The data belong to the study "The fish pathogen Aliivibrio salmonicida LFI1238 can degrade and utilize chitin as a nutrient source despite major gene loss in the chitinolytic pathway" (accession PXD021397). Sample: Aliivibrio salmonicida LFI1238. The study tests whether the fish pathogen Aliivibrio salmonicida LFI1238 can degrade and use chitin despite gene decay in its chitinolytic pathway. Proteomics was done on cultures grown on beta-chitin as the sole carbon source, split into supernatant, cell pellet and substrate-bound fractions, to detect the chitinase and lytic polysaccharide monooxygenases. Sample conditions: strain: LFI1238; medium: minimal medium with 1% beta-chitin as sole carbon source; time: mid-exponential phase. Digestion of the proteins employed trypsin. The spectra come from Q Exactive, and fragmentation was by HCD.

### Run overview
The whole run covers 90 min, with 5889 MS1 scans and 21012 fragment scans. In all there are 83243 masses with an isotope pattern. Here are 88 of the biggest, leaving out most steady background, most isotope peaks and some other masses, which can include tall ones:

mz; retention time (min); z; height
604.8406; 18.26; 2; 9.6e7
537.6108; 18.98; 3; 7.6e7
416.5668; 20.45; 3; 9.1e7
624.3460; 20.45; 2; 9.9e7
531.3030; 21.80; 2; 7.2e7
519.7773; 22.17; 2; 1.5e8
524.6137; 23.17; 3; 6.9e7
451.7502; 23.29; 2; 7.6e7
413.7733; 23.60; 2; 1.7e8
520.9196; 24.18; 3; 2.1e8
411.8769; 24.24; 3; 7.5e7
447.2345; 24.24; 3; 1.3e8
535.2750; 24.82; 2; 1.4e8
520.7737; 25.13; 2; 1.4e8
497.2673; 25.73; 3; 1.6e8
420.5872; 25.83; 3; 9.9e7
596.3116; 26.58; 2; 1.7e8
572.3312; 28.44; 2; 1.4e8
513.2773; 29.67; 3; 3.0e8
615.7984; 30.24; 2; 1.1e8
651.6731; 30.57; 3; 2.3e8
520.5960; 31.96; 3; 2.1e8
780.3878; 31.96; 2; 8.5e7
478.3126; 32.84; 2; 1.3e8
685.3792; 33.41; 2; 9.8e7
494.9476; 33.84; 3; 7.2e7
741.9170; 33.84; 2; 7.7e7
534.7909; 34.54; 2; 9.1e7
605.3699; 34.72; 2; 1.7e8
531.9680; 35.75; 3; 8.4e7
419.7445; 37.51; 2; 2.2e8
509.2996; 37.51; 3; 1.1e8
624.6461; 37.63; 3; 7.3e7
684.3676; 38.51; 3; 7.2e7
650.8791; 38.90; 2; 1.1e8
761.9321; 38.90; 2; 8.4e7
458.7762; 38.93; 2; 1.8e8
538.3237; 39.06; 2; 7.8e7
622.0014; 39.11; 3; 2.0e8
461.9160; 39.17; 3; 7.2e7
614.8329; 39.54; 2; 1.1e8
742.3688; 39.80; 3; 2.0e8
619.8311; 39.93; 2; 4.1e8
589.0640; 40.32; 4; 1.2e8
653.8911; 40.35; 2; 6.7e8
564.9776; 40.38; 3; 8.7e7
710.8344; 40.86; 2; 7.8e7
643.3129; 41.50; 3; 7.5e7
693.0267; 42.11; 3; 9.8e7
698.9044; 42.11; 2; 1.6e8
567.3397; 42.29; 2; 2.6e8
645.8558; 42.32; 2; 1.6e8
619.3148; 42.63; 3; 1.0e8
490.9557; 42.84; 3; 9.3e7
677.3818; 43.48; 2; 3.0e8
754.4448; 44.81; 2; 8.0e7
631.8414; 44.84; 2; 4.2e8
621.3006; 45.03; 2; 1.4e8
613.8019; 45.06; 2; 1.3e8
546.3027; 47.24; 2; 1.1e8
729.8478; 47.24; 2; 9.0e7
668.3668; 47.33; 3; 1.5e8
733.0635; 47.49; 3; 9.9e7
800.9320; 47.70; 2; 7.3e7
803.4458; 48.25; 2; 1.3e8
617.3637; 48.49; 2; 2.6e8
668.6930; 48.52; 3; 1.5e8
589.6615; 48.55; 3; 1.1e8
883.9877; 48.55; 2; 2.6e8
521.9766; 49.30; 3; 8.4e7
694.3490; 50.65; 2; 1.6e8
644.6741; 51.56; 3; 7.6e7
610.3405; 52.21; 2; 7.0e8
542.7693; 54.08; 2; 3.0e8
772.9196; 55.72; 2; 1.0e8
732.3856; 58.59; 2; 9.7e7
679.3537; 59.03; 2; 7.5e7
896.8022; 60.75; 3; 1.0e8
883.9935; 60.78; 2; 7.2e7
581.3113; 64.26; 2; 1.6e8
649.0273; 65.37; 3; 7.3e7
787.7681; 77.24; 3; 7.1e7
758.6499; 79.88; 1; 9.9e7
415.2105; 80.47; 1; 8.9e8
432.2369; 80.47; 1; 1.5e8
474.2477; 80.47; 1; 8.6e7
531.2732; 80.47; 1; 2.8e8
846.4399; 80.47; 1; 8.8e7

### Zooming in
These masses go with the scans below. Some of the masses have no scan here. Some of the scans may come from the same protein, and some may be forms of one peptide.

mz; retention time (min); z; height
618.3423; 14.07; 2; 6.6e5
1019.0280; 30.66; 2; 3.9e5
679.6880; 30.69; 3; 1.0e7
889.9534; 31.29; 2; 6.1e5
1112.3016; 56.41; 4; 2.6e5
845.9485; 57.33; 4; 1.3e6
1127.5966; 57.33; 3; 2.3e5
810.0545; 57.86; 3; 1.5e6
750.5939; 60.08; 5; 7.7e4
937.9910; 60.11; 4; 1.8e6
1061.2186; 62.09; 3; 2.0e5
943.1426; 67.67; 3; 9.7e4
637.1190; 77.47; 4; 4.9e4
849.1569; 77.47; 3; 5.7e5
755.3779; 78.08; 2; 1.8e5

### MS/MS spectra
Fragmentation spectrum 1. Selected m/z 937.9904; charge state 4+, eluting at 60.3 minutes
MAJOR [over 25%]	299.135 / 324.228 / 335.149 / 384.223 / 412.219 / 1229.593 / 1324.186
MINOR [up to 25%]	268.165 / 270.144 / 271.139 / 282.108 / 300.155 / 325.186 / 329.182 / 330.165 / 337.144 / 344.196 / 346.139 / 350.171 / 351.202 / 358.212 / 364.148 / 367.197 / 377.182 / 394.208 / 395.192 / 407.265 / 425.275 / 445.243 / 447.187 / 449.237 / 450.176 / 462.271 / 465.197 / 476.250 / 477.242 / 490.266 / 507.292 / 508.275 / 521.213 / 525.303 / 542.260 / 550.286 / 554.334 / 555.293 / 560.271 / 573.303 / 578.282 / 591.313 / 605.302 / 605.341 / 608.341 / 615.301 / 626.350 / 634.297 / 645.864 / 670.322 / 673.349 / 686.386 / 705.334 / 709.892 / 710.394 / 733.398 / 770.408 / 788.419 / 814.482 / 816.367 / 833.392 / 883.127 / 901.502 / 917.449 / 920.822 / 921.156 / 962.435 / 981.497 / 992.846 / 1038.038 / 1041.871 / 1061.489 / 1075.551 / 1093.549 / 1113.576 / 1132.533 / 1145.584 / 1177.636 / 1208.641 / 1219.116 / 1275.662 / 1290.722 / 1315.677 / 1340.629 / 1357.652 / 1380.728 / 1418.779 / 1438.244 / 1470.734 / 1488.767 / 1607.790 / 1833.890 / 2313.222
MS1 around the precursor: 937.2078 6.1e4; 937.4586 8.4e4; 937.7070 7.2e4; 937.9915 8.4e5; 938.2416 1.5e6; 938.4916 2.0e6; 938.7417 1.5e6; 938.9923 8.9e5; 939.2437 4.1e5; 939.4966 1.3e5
Ions assigned:
  335.149 y2
  1229.593 y11
  1324.186 y23^2
  412.219 b4
  299.135 b3
  384.223 a4
  324.228 int PLL
  962.435 y8
  1833.890 y16
  395.192 b4-17
  1357.652 y12
  1145.584 y20^2
  364.148 int FTD
  521.213 y4
  705.334 y6
  465.197 int TFTD
  615.301 y11^2
  833.392 y7
  634.297 y5
  917.449 y16^2
  525.303 b5
  686.386 int PLFSQI
  1219.116 y21^2
  883.127 y23^3
  573.303 int PLFSQ
  981.497 y17^2
  425.275 int PLLT
  508.275 b5-17
  346.139 int FTD-18
  1340.629 y12-17
  605.302 int PEHIQ
  1315.677 y23-17^2
  921.156 y24^3 isotope
  1038.038 y18^2
  358.212 int PLF
  1132.533 y10
  1075.551 y28^3
  1470.734 y13
  450.176 y3
  282.108 b3-17
  330.165 int TDL
  477.242 int PEHI
  271.139 a3
  670.322 y12-18^2
  1488.767 y26^2
  608.341 b6-18
  394.208 b4-18
  1438.244 y25^2
  507.292 b5-18
  1380.728 y24^2
  1275.662 y22^2
  626.350 b6
  992.846 y26^3
  1607.790 y14
  350.171 int TFT
  268.165 int PAV
  325.186 int NPL
  445.243 int PLFS
  816.367 y7-17
  1093.549 y19-17^2
  300.155 int AVE
  476.250 int LFSQ
  920.822 y24^3
  329.182 int SQI
  1041.871 y27^3
Putative peptide: SNPLLTFTDLPLFSQIKPEHIQPAVEQAIADC[Carbamidomethyl]R (confidence 0.99)
From: oligopeptidase A (prlC, B6EP81)

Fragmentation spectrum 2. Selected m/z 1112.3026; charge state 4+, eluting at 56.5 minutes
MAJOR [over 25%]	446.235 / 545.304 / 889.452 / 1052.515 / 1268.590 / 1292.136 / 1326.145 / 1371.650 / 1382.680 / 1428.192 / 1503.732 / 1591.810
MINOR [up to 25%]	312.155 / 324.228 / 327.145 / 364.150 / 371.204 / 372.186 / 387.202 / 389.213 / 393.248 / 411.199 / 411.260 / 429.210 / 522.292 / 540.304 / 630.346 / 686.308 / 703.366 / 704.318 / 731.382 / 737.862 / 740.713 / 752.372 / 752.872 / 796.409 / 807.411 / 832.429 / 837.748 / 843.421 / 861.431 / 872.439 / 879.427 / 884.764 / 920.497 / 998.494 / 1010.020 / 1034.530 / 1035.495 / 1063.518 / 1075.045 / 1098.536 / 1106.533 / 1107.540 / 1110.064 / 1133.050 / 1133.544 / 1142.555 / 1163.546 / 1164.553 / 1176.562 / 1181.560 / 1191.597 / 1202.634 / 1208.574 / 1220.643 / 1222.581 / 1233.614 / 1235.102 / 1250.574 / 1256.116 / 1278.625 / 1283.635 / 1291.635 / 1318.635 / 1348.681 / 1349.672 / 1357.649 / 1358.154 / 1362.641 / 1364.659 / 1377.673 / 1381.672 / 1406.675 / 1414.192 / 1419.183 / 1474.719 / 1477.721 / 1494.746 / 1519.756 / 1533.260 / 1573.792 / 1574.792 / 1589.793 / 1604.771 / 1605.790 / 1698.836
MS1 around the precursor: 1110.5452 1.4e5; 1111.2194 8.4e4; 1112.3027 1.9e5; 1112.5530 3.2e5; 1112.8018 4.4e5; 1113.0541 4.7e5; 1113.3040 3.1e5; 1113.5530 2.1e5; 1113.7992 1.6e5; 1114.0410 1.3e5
Ions assigned:
  446.235 y4
  1268.590 y11
  889.452 y8
  1428.192 b25^2
  1052.515 y9
  1292.136 b23^2 isotope
  545.304 y5
  1371.650 b24^2
  1591.810 y14
  1382.680 y12 isotope
  1381.672 y12
  1256.116 b22^2
  731.382 y6
  324.228 int LPI
  1291.635 b23^2
  1110.064 b20^2
  832.429 y7
  1181.560 y10
  1191.597 b21^2
  796.409 y14^2
  1364.659 y12-17
  1533.260 b27^2
  387.202 b3
  429.210 y4-17
  920.497 b8
  411.260 int PILS
  837.748 b22^3
  372.186 y3-17
  389.213 y3
  1574.792 y14-17
  371.204 y3-18
  1035.495 y9-17
  1419.183 b25-18^2
  1250.574 y11-18
  540.304 int PILSE
  1573.792 y14-18
  1362.641 b24-18^2
  1220.643 b11
  807.411 b7
  703.366 int PILSEY
  861.431 b23^3
  1604.771 y28-18^2
  1494.746 y13
  1477.721 y13-17
  1010.020 b18^2
  1163.546 y10-18
  1202.634 b11-18
  1589.793 b28^2
  364.150 int EAY
Putative peptide: IWSPVSHLNSVQNSEALREAYEAC[Carbamidomethyl]LPILSEYGTWVGQNK (confidence 0.99)
From: oligopeptidase A (prlC, B6EP81)

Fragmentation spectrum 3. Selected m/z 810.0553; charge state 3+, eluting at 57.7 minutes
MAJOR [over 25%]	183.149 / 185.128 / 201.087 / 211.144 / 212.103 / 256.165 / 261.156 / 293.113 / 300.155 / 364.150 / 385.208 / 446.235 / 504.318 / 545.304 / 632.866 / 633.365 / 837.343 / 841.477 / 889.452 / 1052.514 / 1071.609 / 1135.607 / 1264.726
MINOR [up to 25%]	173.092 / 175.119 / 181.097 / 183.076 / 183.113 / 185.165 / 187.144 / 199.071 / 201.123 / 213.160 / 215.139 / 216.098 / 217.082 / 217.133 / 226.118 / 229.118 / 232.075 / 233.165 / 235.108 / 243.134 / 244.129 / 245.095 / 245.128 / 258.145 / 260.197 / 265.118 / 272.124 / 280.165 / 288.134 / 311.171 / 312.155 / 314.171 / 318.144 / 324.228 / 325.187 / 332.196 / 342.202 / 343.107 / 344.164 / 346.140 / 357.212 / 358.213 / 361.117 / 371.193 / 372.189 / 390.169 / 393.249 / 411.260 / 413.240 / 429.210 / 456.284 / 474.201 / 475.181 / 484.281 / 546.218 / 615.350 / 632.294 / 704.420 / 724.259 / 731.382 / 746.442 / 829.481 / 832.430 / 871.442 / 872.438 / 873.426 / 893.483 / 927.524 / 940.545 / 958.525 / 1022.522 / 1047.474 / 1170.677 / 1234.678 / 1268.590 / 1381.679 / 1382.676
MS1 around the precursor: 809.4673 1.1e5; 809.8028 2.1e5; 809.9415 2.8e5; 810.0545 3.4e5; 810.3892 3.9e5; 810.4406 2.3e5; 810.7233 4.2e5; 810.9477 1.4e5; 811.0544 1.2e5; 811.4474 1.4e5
Against scan 2, the neutral mass is about 2018.04 Da lighter. The peaks in common include that scan's y4, y5, y6, y7, y8, y9, y11 and y12.
Ions assigned:
  446.235 y4
  201.087 b2
  889.452 y8
  545.304 y5
  261.156 y2
  1052.514 y9
  364.150 b3
  837.343 b7
  1268.590 y11
  731.382 y6
  173.092 a2
  324.228 int LPI
  346.140 b3-18
  244.129 y2-17
  475.181 b4-18
  832.430 y7
  724.259 b6
  361.117 int EAC[Carbamidomethyl]
  372.189 y3-17
  429.210 y4-17
  546.218 b5-18
  1047.474 b9
  183.076 b2-18
  872.438 y8-18 isotope
  411.260 int PILS
  1382.676 y12 isotope
  871.442 y8-18
  474.201 int EAC[Carbamidomethyl]L
  1381.679 y12
  343.107 int EAC[Carbamidomethyl]-18
Putative peptide: EAYEAC[Carbamidomethyl]LPILSEYGTWVGQNK (confidence 0.99)
From: oligopeptidase A (prlC, B6EP81)
Apparently also in the isolation window: LAAEVLEM[Oxidation]IEPFIK [z=2] - b2 185.128, b3 256.165, y2 260.197, b4 385.208, y4 504.318, y6 746.442, y7 893.483, y8 1022.522, y9 1135.607, y10 1234.678

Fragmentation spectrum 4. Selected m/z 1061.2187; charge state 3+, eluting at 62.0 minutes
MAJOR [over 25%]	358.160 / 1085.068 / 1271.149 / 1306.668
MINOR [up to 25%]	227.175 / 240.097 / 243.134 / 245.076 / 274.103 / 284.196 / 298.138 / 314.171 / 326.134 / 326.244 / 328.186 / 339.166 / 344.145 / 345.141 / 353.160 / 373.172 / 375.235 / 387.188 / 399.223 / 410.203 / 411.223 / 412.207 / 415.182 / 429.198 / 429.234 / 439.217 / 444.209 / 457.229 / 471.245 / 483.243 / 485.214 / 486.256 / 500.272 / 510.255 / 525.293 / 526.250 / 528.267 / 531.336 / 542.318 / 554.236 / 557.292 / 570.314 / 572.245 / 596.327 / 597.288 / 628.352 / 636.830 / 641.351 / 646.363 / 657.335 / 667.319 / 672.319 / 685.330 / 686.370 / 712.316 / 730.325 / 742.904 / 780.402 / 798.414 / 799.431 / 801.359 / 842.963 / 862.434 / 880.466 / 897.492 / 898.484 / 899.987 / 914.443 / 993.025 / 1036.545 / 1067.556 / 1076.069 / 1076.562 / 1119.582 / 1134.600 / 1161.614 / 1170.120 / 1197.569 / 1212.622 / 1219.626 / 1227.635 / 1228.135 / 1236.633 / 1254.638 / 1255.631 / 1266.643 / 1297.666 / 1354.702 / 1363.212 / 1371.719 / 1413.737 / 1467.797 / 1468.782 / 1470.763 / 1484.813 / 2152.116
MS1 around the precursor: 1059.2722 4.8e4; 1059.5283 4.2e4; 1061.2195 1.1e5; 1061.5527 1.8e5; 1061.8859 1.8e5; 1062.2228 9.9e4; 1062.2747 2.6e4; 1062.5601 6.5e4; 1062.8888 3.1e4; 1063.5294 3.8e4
Ions assigned:
  1085.068 y19^2
  358.160 b3
  1306.668 y24^2
  1271.149 y23^2
  1170.120 y21^2
  457.229 b4
  1228.135 y22^2 isotope
  636.830 y11^2
  531.336 y4
  243.134 b2
  429.234 a4
  646.363 y5
  1134.600 y20^2
  1363.212 y25^2
  344.145 int EDV
  1076.562 y19-17^2
  1255.631 y11-17
  1227.635 y22^2
  245.076 int ED
  328.186 int DVL
  399.223 int DVLA
  914.443 b9
  1354.702 y12-17
  570.314 b5
  375.235 y3
  411.223 int PLAE
  227.175 int II
  685.330 int PSWNSI
  274.103 int ASD
  345.141 int ASDA
  542.318 a5
  485.214 int PSWN
  686.370 y12^2
  1036.545 y18^2
  641.351 b6
  439.217 b4-18
  326.134 int EDV-18
  628.352 y5-18
  1254.638 y11-18
  572.245 int PSWNS
  1076.069 y19-18^2
  314.171 int LAE
  862.434 y7
  284.196 int VLA
  387.188 int LASD
  1371.719 y12
  993.025 y17^2
  326.244 int IIV
  1297.666 y24-18^2
  373.172 int SDAV
  842.963 y15^2
  899.987 y16^2
  1484.813 y13
  742.904 y13^2
  1161.614 y21-17^2
  2152.116 y19-17
Putative peptide: IEDVLASDAVPSWNSIIVPLAETDDRLSR (confidence 0.99)
From: oligopeptidase A (prlC, B6EP81)

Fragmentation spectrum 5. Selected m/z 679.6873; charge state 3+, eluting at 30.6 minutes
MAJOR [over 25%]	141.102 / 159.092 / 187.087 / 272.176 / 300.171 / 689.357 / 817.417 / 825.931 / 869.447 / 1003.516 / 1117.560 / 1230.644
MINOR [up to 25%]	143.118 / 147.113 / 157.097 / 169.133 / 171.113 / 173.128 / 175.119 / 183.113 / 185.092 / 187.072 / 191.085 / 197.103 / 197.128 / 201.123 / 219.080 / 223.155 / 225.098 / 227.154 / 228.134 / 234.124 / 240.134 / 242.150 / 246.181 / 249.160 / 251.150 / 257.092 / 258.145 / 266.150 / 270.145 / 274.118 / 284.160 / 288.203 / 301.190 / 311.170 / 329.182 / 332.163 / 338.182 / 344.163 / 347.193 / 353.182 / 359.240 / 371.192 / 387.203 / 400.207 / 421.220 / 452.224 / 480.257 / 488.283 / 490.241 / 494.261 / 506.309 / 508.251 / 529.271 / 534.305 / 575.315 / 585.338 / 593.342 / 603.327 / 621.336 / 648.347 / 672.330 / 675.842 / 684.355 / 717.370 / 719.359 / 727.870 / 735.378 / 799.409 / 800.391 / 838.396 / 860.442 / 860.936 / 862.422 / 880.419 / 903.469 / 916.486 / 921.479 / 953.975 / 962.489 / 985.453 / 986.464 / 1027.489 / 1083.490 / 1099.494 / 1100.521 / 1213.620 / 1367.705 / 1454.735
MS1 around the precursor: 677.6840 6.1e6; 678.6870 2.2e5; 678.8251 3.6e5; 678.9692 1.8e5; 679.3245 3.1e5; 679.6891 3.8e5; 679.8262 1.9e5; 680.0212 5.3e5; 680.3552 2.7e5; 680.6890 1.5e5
Ions assigned:
  272.176 a2
  1117.560 y10
  817.417 y7
  300.171 b2
  869.447 y16^2
  1230.644 y11
  159.092 Imm-W
  689.357 y6
  825.931 y15^2
  1003.516 y9
  175.119 y1
  225.098 int SH
  684.355 y12^2
  727.870 y13^2
  359.240 y3
  860.936 y16-17^2
  284.160 int SPV
  1454.735 y13
  916.486 y8
  575.315 y5
  1367.705 y12
  266.150 int SPV-18
  169.133 int PV-28
  800.391 y7-17
  338.182 int SHL
  197.128 int PV
  185.092 int SP
  251.150 int HL
  860.442 y16-18^2
  387.203 b3
  1213.620 y11-17
  962.489 y17^2
  274.118 int WS
  719.359 y13-17^2
  228.134 int LN
  488.283 y4
  534.305 int PVSHL
  157.097 int SP-28
  421.220 int PVSH
  223.155 int HL-28
  288.203 y2
  799.409 y7-18
  197.103 int SH-28
  953.975 y17-17^2
  452.224 int SHLN
  672.330 y6-17
  371.192 int SPVS
  400.207 y7-18^2
  675.842 y12-17^2
  648.347 int PVSHLN
Putative peptide: IWSPVSHLNSVQNSEALR (confidence 0.99)
From: oligopeptidase A (prlC, B6EP81)
Apparently also in the isolation window: SGINFSEQFAEK [z=2] - y1 147.113, b3 258.145, y3 347.193, y4 494.261, y7 838.396

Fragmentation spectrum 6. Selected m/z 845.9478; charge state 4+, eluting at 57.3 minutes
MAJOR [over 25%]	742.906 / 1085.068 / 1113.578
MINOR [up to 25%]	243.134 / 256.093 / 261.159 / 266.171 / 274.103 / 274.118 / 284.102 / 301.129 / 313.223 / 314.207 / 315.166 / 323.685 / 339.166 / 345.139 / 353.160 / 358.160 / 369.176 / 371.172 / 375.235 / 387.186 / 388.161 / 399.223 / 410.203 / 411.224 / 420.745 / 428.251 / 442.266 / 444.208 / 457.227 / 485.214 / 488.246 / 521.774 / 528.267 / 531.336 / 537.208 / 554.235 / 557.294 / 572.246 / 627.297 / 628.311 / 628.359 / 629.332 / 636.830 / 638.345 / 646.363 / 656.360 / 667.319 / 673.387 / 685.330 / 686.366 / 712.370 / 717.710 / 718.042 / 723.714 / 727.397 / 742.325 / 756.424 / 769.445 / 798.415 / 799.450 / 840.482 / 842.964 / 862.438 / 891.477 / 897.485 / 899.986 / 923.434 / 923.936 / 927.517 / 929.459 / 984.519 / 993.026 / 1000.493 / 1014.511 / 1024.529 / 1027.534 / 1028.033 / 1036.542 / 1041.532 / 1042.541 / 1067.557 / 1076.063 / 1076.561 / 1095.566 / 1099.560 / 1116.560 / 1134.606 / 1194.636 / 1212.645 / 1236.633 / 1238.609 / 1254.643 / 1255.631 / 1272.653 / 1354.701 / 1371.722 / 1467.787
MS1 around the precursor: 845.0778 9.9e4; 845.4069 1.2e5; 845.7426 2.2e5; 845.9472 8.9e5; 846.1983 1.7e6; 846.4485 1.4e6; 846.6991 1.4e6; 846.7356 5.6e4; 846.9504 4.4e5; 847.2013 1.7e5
Compared with scan 4, the neutral mass is about 199.13 Da heavier. The peaks in common include that scan's y12^2, y13^2, y15^2, y16^2, y17^2, y18^2, y19^2 and y20^2. Shifted by that mass: that scan's b2 to 442.266 (b4 here), b3 to 557.294 (b5 here), b4 to 656.360 (b6 here), b5 to 769.445 (b7 here), b6 to 840.482 (b8 here).
Ions assigned:
  1085.068 y19^2
  742.906 y13^2
  1113.578 b11
  636.830 y11^2
  842.964 y15^2
  899.986 y16^2
  1212.645 b12
  1042.541 b10
  723.714 y19^3
  1076.561 y19-17^2
  686.366 y12^2
  799.450 y14^2
  531.336 y4
  769.445 b7
  1036.542 y18^2
  993.026 y17^2
  656.360 b6
  1255.631 y11-17
  646.363 y5
  485.214 int PSWN
  840.482 b8
  1272.653 y11
  1076.063 y19-18^2
  557.294 b5
  353.160 int PSW-18
  274.103 int ASD
  572.246 int PSWNS
  1028.033 y18-17^2
  1095.566 b11-18
  521.774 b10^2
  256.093 int ASD-18
  1254.643 y11-18
  375.235 y3
  315.166 int NSI
  371.172 int PSW
  442.266 b4
  345.139 int ASDA
  891.477 y16-17^2
  420.745 b8^2
  1194.636 b12-18
  685.330 int PSWNSI
  457.227 int IEDV
  323.685 y5^2
  984.519 y17-17^2
  301.129 int WN
  274.118 int SW
  428.251 int NSII
  638.345 b6-18
  862.438 y7
  314.207 int SII
  1027.534 y18-18^2
  387.186 int LASD
  399.223 int DVLA
  266.171 y4^2
  628.311 y11-17^2
  1354.701 y12-17
  1134.606 y20^2
  411.224 int PLAE
  927.517 b9
  388.161 int SWN
  1024.529 b10-18
  358.160 int IED
  628.359 y5-18
  627.297 int PLAETD
  1371.722 y12
  243.134 int IE
  629.332 y5-17
  1467.787 y13-17
  313.223 b3
Putative peptide: AKIEDVLASDAVPSWNSIIVPLAETDDRLSR (confidence 0.99)
From: oligopeptidase A (prlC, B6EP81)

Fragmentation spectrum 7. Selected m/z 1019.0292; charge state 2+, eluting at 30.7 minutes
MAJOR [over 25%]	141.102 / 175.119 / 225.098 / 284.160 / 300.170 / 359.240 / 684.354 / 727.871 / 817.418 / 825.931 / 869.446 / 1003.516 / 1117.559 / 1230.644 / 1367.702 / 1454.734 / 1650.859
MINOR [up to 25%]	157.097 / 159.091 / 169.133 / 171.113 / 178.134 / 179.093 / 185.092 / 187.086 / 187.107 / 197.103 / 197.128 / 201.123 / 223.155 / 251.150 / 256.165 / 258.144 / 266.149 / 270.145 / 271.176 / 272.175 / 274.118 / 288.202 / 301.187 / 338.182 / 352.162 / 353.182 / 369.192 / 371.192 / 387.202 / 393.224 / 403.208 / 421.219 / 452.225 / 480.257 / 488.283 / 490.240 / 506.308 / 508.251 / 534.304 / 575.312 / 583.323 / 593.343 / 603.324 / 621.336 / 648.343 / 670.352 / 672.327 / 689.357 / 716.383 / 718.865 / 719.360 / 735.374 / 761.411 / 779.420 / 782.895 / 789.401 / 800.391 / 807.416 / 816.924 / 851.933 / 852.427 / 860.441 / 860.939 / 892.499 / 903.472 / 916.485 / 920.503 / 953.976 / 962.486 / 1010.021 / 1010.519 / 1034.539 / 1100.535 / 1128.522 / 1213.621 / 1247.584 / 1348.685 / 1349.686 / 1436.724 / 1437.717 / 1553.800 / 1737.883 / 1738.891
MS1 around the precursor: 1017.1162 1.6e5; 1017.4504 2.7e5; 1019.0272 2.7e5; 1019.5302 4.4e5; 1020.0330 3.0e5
Same neutral mass as scan 5, in a different charge state and at about the same time. Shared peaks include scan 5's y11, y12, y12^2, y13, y13^2, y15^2, y16^2 and y17^2.
Ions assigned:
  1117.559 y10
  825.931 y15^2
  1230.644 y11
  869.446 y16^2
  1454.734 y13
  1367.702 y12
  817.418 y7
  1003.516 y9
  175.119 y1
  300.170 b2
  225.098 int SH
  1650.859 y15
  284.160 int SPV
  359.240 y3
  727.871 y13^2
  684.354 y12^2
  272.175 a2
  1738.891 y16 isotope
  689.357 y6
  916.485 y8
  387.202 b3
  338.182 int SHL
  860.939 y16-17^2
  1737.883 y16
  807.416 b7
  1010.519 precursor-17^2
  534.304 int PVSHL
  421.219 int PVSH
  169.133 int PV-28
  266.149 int SPV-18
  575.312 y5
  1100.535 y10-17
  962.486 y17^2
  185.092 int SP
  1553.800 y14
  197.128 int PV
  920.503 b8
  251.150 int HL
  371.192 int SPVS
  789.401 b7-18
  1010.021 precursor-18^2
  719.360 y13-17^2
  1437.717 y13-17
  159.091 Imm-W
  860.441 y16-18^2
  1034.539 b9
  1213.621 y11-17
  779.420 a7
  488.283 y4
  223.155 int HL-28
  197.103 int SH-28
  1349.686 y12-18
  800.391 y7-17
  583.323 b5
  288.202 y2
  718.865 y13-18^2
  816.924 y15-18^2
  157.097 int SP-28
  648.343 int PVSHLN
  369.192 b3-18
  274.118 int WS
  892.499 a8
  953.976 y17-17^2
  672.327 y6-17
  187.107 int VS
  271.176 y2-17
  1436.724 y13-18
  452.225 int SHLN
  670.352 b6
Putative peptide: IWSPVSHLNSVQNSEALR (confidence 0.99)
From: oligopeptidase A (prlC, B6EP81)

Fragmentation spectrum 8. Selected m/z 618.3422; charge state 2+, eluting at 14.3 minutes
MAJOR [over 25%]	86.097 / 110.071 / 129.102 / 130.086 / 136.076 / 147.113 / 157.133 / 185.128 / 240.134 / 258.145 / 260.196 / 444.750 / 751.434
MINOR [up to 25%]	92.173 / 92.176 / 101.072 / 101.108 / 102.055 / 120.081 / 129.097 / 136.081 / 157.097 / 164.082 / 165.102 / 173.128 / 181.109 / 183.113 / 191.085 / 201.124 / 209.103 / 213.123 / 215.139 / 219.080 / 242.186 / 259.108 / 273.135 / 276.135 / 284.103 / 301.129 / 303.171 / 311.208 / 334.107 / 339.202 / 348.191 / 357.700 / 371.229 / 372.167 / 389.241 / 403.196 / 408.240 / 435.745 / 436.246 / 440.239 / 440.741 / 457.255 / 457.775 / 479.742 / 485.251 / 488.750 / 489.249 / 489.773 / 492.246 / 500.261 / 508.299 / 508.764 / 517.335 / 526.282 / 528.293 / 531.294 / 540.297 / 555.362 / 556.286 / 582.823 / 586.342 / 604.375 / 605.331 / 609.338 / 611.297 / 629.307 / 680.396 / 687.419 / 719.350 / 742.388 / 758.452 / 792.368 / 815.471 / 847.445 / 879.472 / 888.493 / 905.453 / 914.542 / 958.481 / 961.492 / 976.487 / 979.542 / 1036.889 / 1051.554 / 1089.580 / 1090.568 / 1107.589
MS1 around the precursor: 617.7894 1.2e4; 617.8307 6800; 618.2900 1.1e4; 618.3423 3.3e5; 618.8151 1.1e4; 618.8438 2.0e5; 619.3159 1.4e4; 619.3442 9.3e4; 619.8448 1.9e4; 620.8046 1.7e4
Ions assigned:
  129.102 y1-18
  136.076 Imm-Y
  147.113 y1
  110.071 Imm-H
  157.133 a2
  86.097 Imm-L/I
  130.086 y1-17
  260.196 y2
  258.145 int KE
  751.434 y6
  240.134 int KE-18
  444.750 y7^2
  185.128 b2
  526.282 y8^2
  301.129 int YH
  888.493 y7
  209.103 int HA
  273.135 int YH-28
  680.396 y5
  556.286 b5
  958.481 b8-18
  457.255 a4
  485.251 b4
  719.350 b6
  242.186 y2-18
  371.229 y3-18
  1051.554 y8
  372.167 int YHA
  389.241 y3
  492.246 int AYKE
  517.335 y4
  528.293 a5
  976.487 b8
  435.745 y7-18^2
  102.055 Imm-E
  1089.580 b9
  582.823 y9^2
  609.338 precursor-18^2
  847.445 b7
  500.261 int HAYK
  181.109 int HA-28
  479.742 b8-18^2
  348.191 b3
  101.108 Imm-K
  488.750 b8^2
Putative peptide: ALYHAYKEIK (confidence 0.99)
From: oligopeptidase A (prlC, B6EP81)

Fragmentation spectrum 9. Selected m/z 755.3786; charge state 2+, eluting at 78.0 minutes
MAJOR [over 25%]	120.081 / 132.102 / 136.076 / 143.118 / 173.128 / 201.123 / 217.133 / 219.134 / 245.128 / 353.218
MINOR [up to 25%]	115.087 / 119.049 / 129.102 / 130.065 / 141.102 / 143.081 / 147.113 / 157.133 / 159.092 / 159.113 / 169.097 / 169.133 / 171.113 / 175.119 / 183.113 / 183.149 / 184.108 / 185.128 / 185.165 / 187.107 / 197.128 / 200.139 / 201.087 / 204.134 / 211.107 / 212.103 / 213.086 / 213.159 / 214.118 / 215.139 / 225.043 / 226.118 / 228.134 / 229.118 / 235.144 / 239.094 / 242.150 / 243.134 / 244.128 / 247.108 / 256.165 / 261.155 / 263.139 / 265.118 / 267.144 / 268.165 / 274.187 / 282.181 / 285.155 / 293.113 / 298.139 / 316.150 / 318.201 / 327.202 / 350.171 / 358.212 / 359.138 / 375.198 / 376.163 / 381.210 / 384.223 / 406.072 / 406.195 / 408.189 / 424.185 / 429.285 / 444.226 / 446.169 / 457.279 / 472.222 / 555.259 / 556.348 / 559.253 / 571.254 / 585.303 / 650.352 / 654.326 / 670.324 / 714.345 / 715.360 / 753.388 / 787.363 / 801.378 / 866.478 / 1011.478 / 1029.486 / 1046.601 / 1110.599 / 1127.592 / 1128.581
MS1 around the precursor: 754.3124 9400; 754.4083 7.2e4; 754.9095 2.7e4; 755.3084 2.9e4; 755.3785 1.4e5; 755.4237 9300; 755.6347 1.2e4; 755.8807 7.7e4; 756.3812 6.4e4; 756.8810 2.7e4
Ions assigned:
  136.076 Imm-Y
  219.134 y2
  201.123 a2
  132.102 y1
  229.118 b2
  359.138 int PNM[Oxidation]
  472.222 int PNM[Oxidation]I
  1029.486 b9
  585.303 int PNM[Oxidation]IL
  316.150 b3
  211.107 b2-18
  787.363 b7
  714.345 int PNM[Oxidation]ILE
  406.195 int LEY
  298.139 b3-18
  446.169 int SPNM[Oxidation]
  350.171 int YVS
  1011.478 b9-18
  318.201 y3
Putative peptide: DLSPNM[Oxidation]ILEYVSL (confidence 0.99)
From: Cytidine deaminase (cdd, B6EMI3)
Apparently also in the isolation window: QVGIPFIVVFM[Oxidation]NK [z=2] - y1 147.113, b2 228.134, y2 261.155, b3 285.155, y3 408.189, y4 555.259, y5 654.326, y7 866.478, y9 1110.599

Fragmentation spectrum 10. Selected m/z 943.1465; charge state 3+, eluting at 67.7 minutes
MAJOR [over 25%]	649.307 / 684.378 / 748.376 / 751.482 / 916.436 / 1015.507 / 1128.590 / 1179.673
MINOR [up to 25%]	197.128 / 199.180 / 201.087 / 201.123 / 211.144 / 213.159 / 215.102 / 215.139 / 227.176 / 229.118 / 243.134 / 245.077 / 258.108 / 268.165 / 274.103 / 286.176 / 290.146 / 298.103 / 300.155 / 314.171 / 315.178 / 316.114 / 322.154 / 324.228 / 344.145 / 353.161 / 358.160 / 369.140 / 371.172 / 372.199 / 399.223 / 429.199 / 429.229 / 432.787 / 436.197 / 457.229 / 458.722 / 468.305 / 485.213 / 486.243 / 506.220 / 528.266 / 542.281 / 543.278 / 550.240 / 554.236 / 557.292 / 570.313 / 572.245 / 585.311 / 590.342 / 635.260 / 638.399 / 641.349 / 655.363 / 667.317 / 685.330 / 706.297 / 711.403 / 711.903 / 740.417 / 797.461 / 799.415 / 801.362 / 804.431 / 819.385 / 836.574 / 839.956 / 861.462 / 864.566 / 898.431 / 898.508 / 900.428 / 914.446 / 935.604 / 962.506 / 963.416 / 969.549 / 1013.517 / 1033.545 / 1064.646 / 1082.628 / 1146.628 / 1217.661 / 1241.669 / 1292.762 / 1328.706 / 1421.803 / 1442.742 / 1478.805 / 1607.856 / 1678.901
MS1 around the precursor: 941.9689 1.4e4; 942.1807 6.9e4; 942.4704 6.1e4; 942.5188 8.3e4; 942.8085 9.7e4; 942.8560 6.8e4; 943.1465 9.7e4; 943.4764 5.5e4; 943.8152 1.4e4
Ions assigned:
  916.436 y8
  1128.590 y10
  1015.507 y9
  290.146 y2
  358.160 b3
  485.213 int PSWN
  572.245 int PSWNS
  457.229 b4
  243.134 b2
  914.446 b9
  1013.517 b10
  706.297 y6
  1241.669 y11
  353.161 int PSW-18
  1328.706 y12
  506.220 y4
  458.722 y8^2
  344.145 int EDV
  268.165 int AVP
  570.313 b5
  819.385 y7
  215.139 a2
  641.349 b6
  1442.742 y13
  274.103 int ASD
  371.172 int PSW
  635.260 y5
  399.223 int DVLA
  898.431 y8-18
  685.330 int PSWNSI
  314.171 int LAE
Putative peptide: IEDVLASDAVPSWNSIIVPLAETDDR picked at isotope +2 (confidence 0.99)
From: oligopeptidase A (prlC, B6EP81)

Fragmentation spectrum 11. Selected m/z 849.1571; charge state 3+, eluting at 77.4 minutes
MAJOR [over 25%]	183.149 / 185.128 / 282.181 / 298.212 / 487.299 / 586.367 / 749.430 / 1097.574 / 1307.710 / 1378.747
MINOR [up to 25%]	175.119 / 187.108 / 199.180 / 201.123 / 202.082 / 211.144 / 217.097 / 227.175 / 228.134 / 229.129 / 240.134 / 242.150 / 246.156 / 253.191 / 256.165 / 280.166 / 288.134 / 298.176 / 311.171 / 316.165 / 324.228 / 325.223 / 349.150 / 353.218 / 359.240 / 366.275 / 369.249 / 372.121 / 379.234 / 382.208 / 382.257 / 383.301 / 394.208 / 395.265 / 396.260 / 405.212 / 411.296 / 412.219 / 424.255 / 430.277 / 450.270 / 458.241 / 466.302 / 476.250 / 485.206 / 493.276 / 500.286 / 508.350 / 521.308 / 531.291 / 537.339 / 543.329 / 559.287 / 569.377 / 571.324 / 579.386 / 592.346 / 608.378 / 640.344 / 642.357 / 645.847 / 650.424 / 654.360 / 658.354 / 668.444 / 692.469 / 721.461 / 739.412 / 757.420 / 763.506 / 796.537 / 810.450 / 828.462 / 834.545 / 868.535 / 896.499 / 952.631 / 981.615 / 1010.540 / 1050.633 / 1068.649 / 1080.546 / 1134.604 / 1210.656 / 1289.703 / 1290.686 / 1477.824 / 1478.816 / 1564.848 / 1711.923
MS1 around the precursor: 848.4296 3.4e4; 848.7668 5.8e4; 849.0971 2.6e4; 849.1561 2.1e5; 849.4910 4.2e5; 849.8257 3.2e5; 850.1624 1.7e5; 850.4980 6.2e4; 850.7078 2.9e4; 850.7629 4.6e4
Ions assigned:
  1307.710 y12
  298.212 b3
  1097.574 y10
  185.128 b2
  183.149 int LP-28
  749.430 y7
  487.299 y5
  586.367 y6
  282.181 int PLA
  1378.747 y13
  211.144 int LP
  353.218 int PLAA
  424.255 int PLAAA
  1010.540 y9
  896.499 y8
  175.119 y1
  411.296 b4
  571.324 int PLAAAF
  383.301 a4
  654.360 y12^2
  1210.656 y11
  298.176 int PIS
  1290.686 y12-17
  834.545 b9
  246.156 y2
  763.506 b8
  1564.848 y15
  692.469 b7
  199.180 int LL-28
  739.412 y14^2
  1050.633 b11-18
  359.240 y3
  430.277 y4
  395.265 int ALLP
  227.175 int LL
  508.350 b5
  412.219 int PISN
  280.166 int PIS-18
  202.082 int SN
  1478.816 y14 isotope
  645.847 y12-17^2
  349.150 int SNF
  1711.923 y16
  559.287 int PISNF
  1080.546 y10-17
  187.108 int SV
  201.123 int IS
  324.228 int LLP
  229.129 y2-17
  981.615 b10
  256.165 int LAA
  228.134 int VGA
  405.212 int AFSV
  1477.824 y14
  1289.703 y12-18
  1068.649 b11
  242.150 int GAI
Putative peptide: LALLPLAAAFSVAPISNFYVGAIAR (confidence 0.99)
From: Cytidine deaminase (cdd, B6EMI3)

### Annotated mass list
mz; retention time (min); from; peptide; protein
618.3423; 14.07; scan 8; ALYHAYKEIK; prlC
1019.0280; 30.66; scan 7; IWSPVSHLNSVQNSEALR; prlC
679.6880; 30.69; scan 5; IWSPVSHLNSVQNSEALR; prlC
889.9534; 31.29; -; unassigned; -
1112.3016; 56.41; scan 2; IWSPVSHLNSVQNSEALREAYEAC[Carbamidomethyl]LPILSEYGTWVGQNK; prlC
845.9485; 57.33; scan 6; AKIEDVLASDAVPSWNSIIVPLAETDDRLSR; prlC
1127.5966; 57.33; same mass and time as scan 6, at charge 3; AKIEDVLASDAVPSWNSIIVPLAETDDRLSR; prlC
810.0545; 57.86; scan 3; EAYEAC[Carbamidomethyl]LPILSEYGTWVGQNK; prlC
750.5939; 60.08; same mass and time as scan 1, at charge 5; SNPLLTFTDLPLFSQIKPEHIQPAVEQAIADC[Carbamidomethyl]R; prlC
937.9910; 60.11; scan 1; SNPLLTFTDLPLFSQIKPEHIQPAVEQAIADC[Carbamidomethyl]R; prlC
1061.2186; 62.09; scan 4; IEDVLASDAVPSWNSIIVPLAETDDRLSR; prlC
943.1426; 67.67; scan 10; IEDVLASDAVPSWNSIIVPLAETDDR picked at isotope +2; prlC
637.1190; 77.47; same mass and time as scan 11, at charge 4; LALLPLAAAFSVAPISNFYVGAIAR; cdd
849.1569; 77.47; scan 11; LALLPLAAAFSVAPISNFYVGAIAR; cdd
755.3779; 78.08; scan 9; DLSPNM[Oxidation]ILEYVSL; cdd

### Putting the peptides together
- Scans 1, 2, 3, 4, 5, 6, 7, 8 and 10: 8 peptides of oligopeptidase A (prlC, B6EP81). These scans cover residues 2-114 of its 680 residues.
- Scans 9 and 11: 2 peptides of Cytidine deaminase (cdd, B6EMI3). These scans cover residues 61-85 and 290-302 of its 302 residues.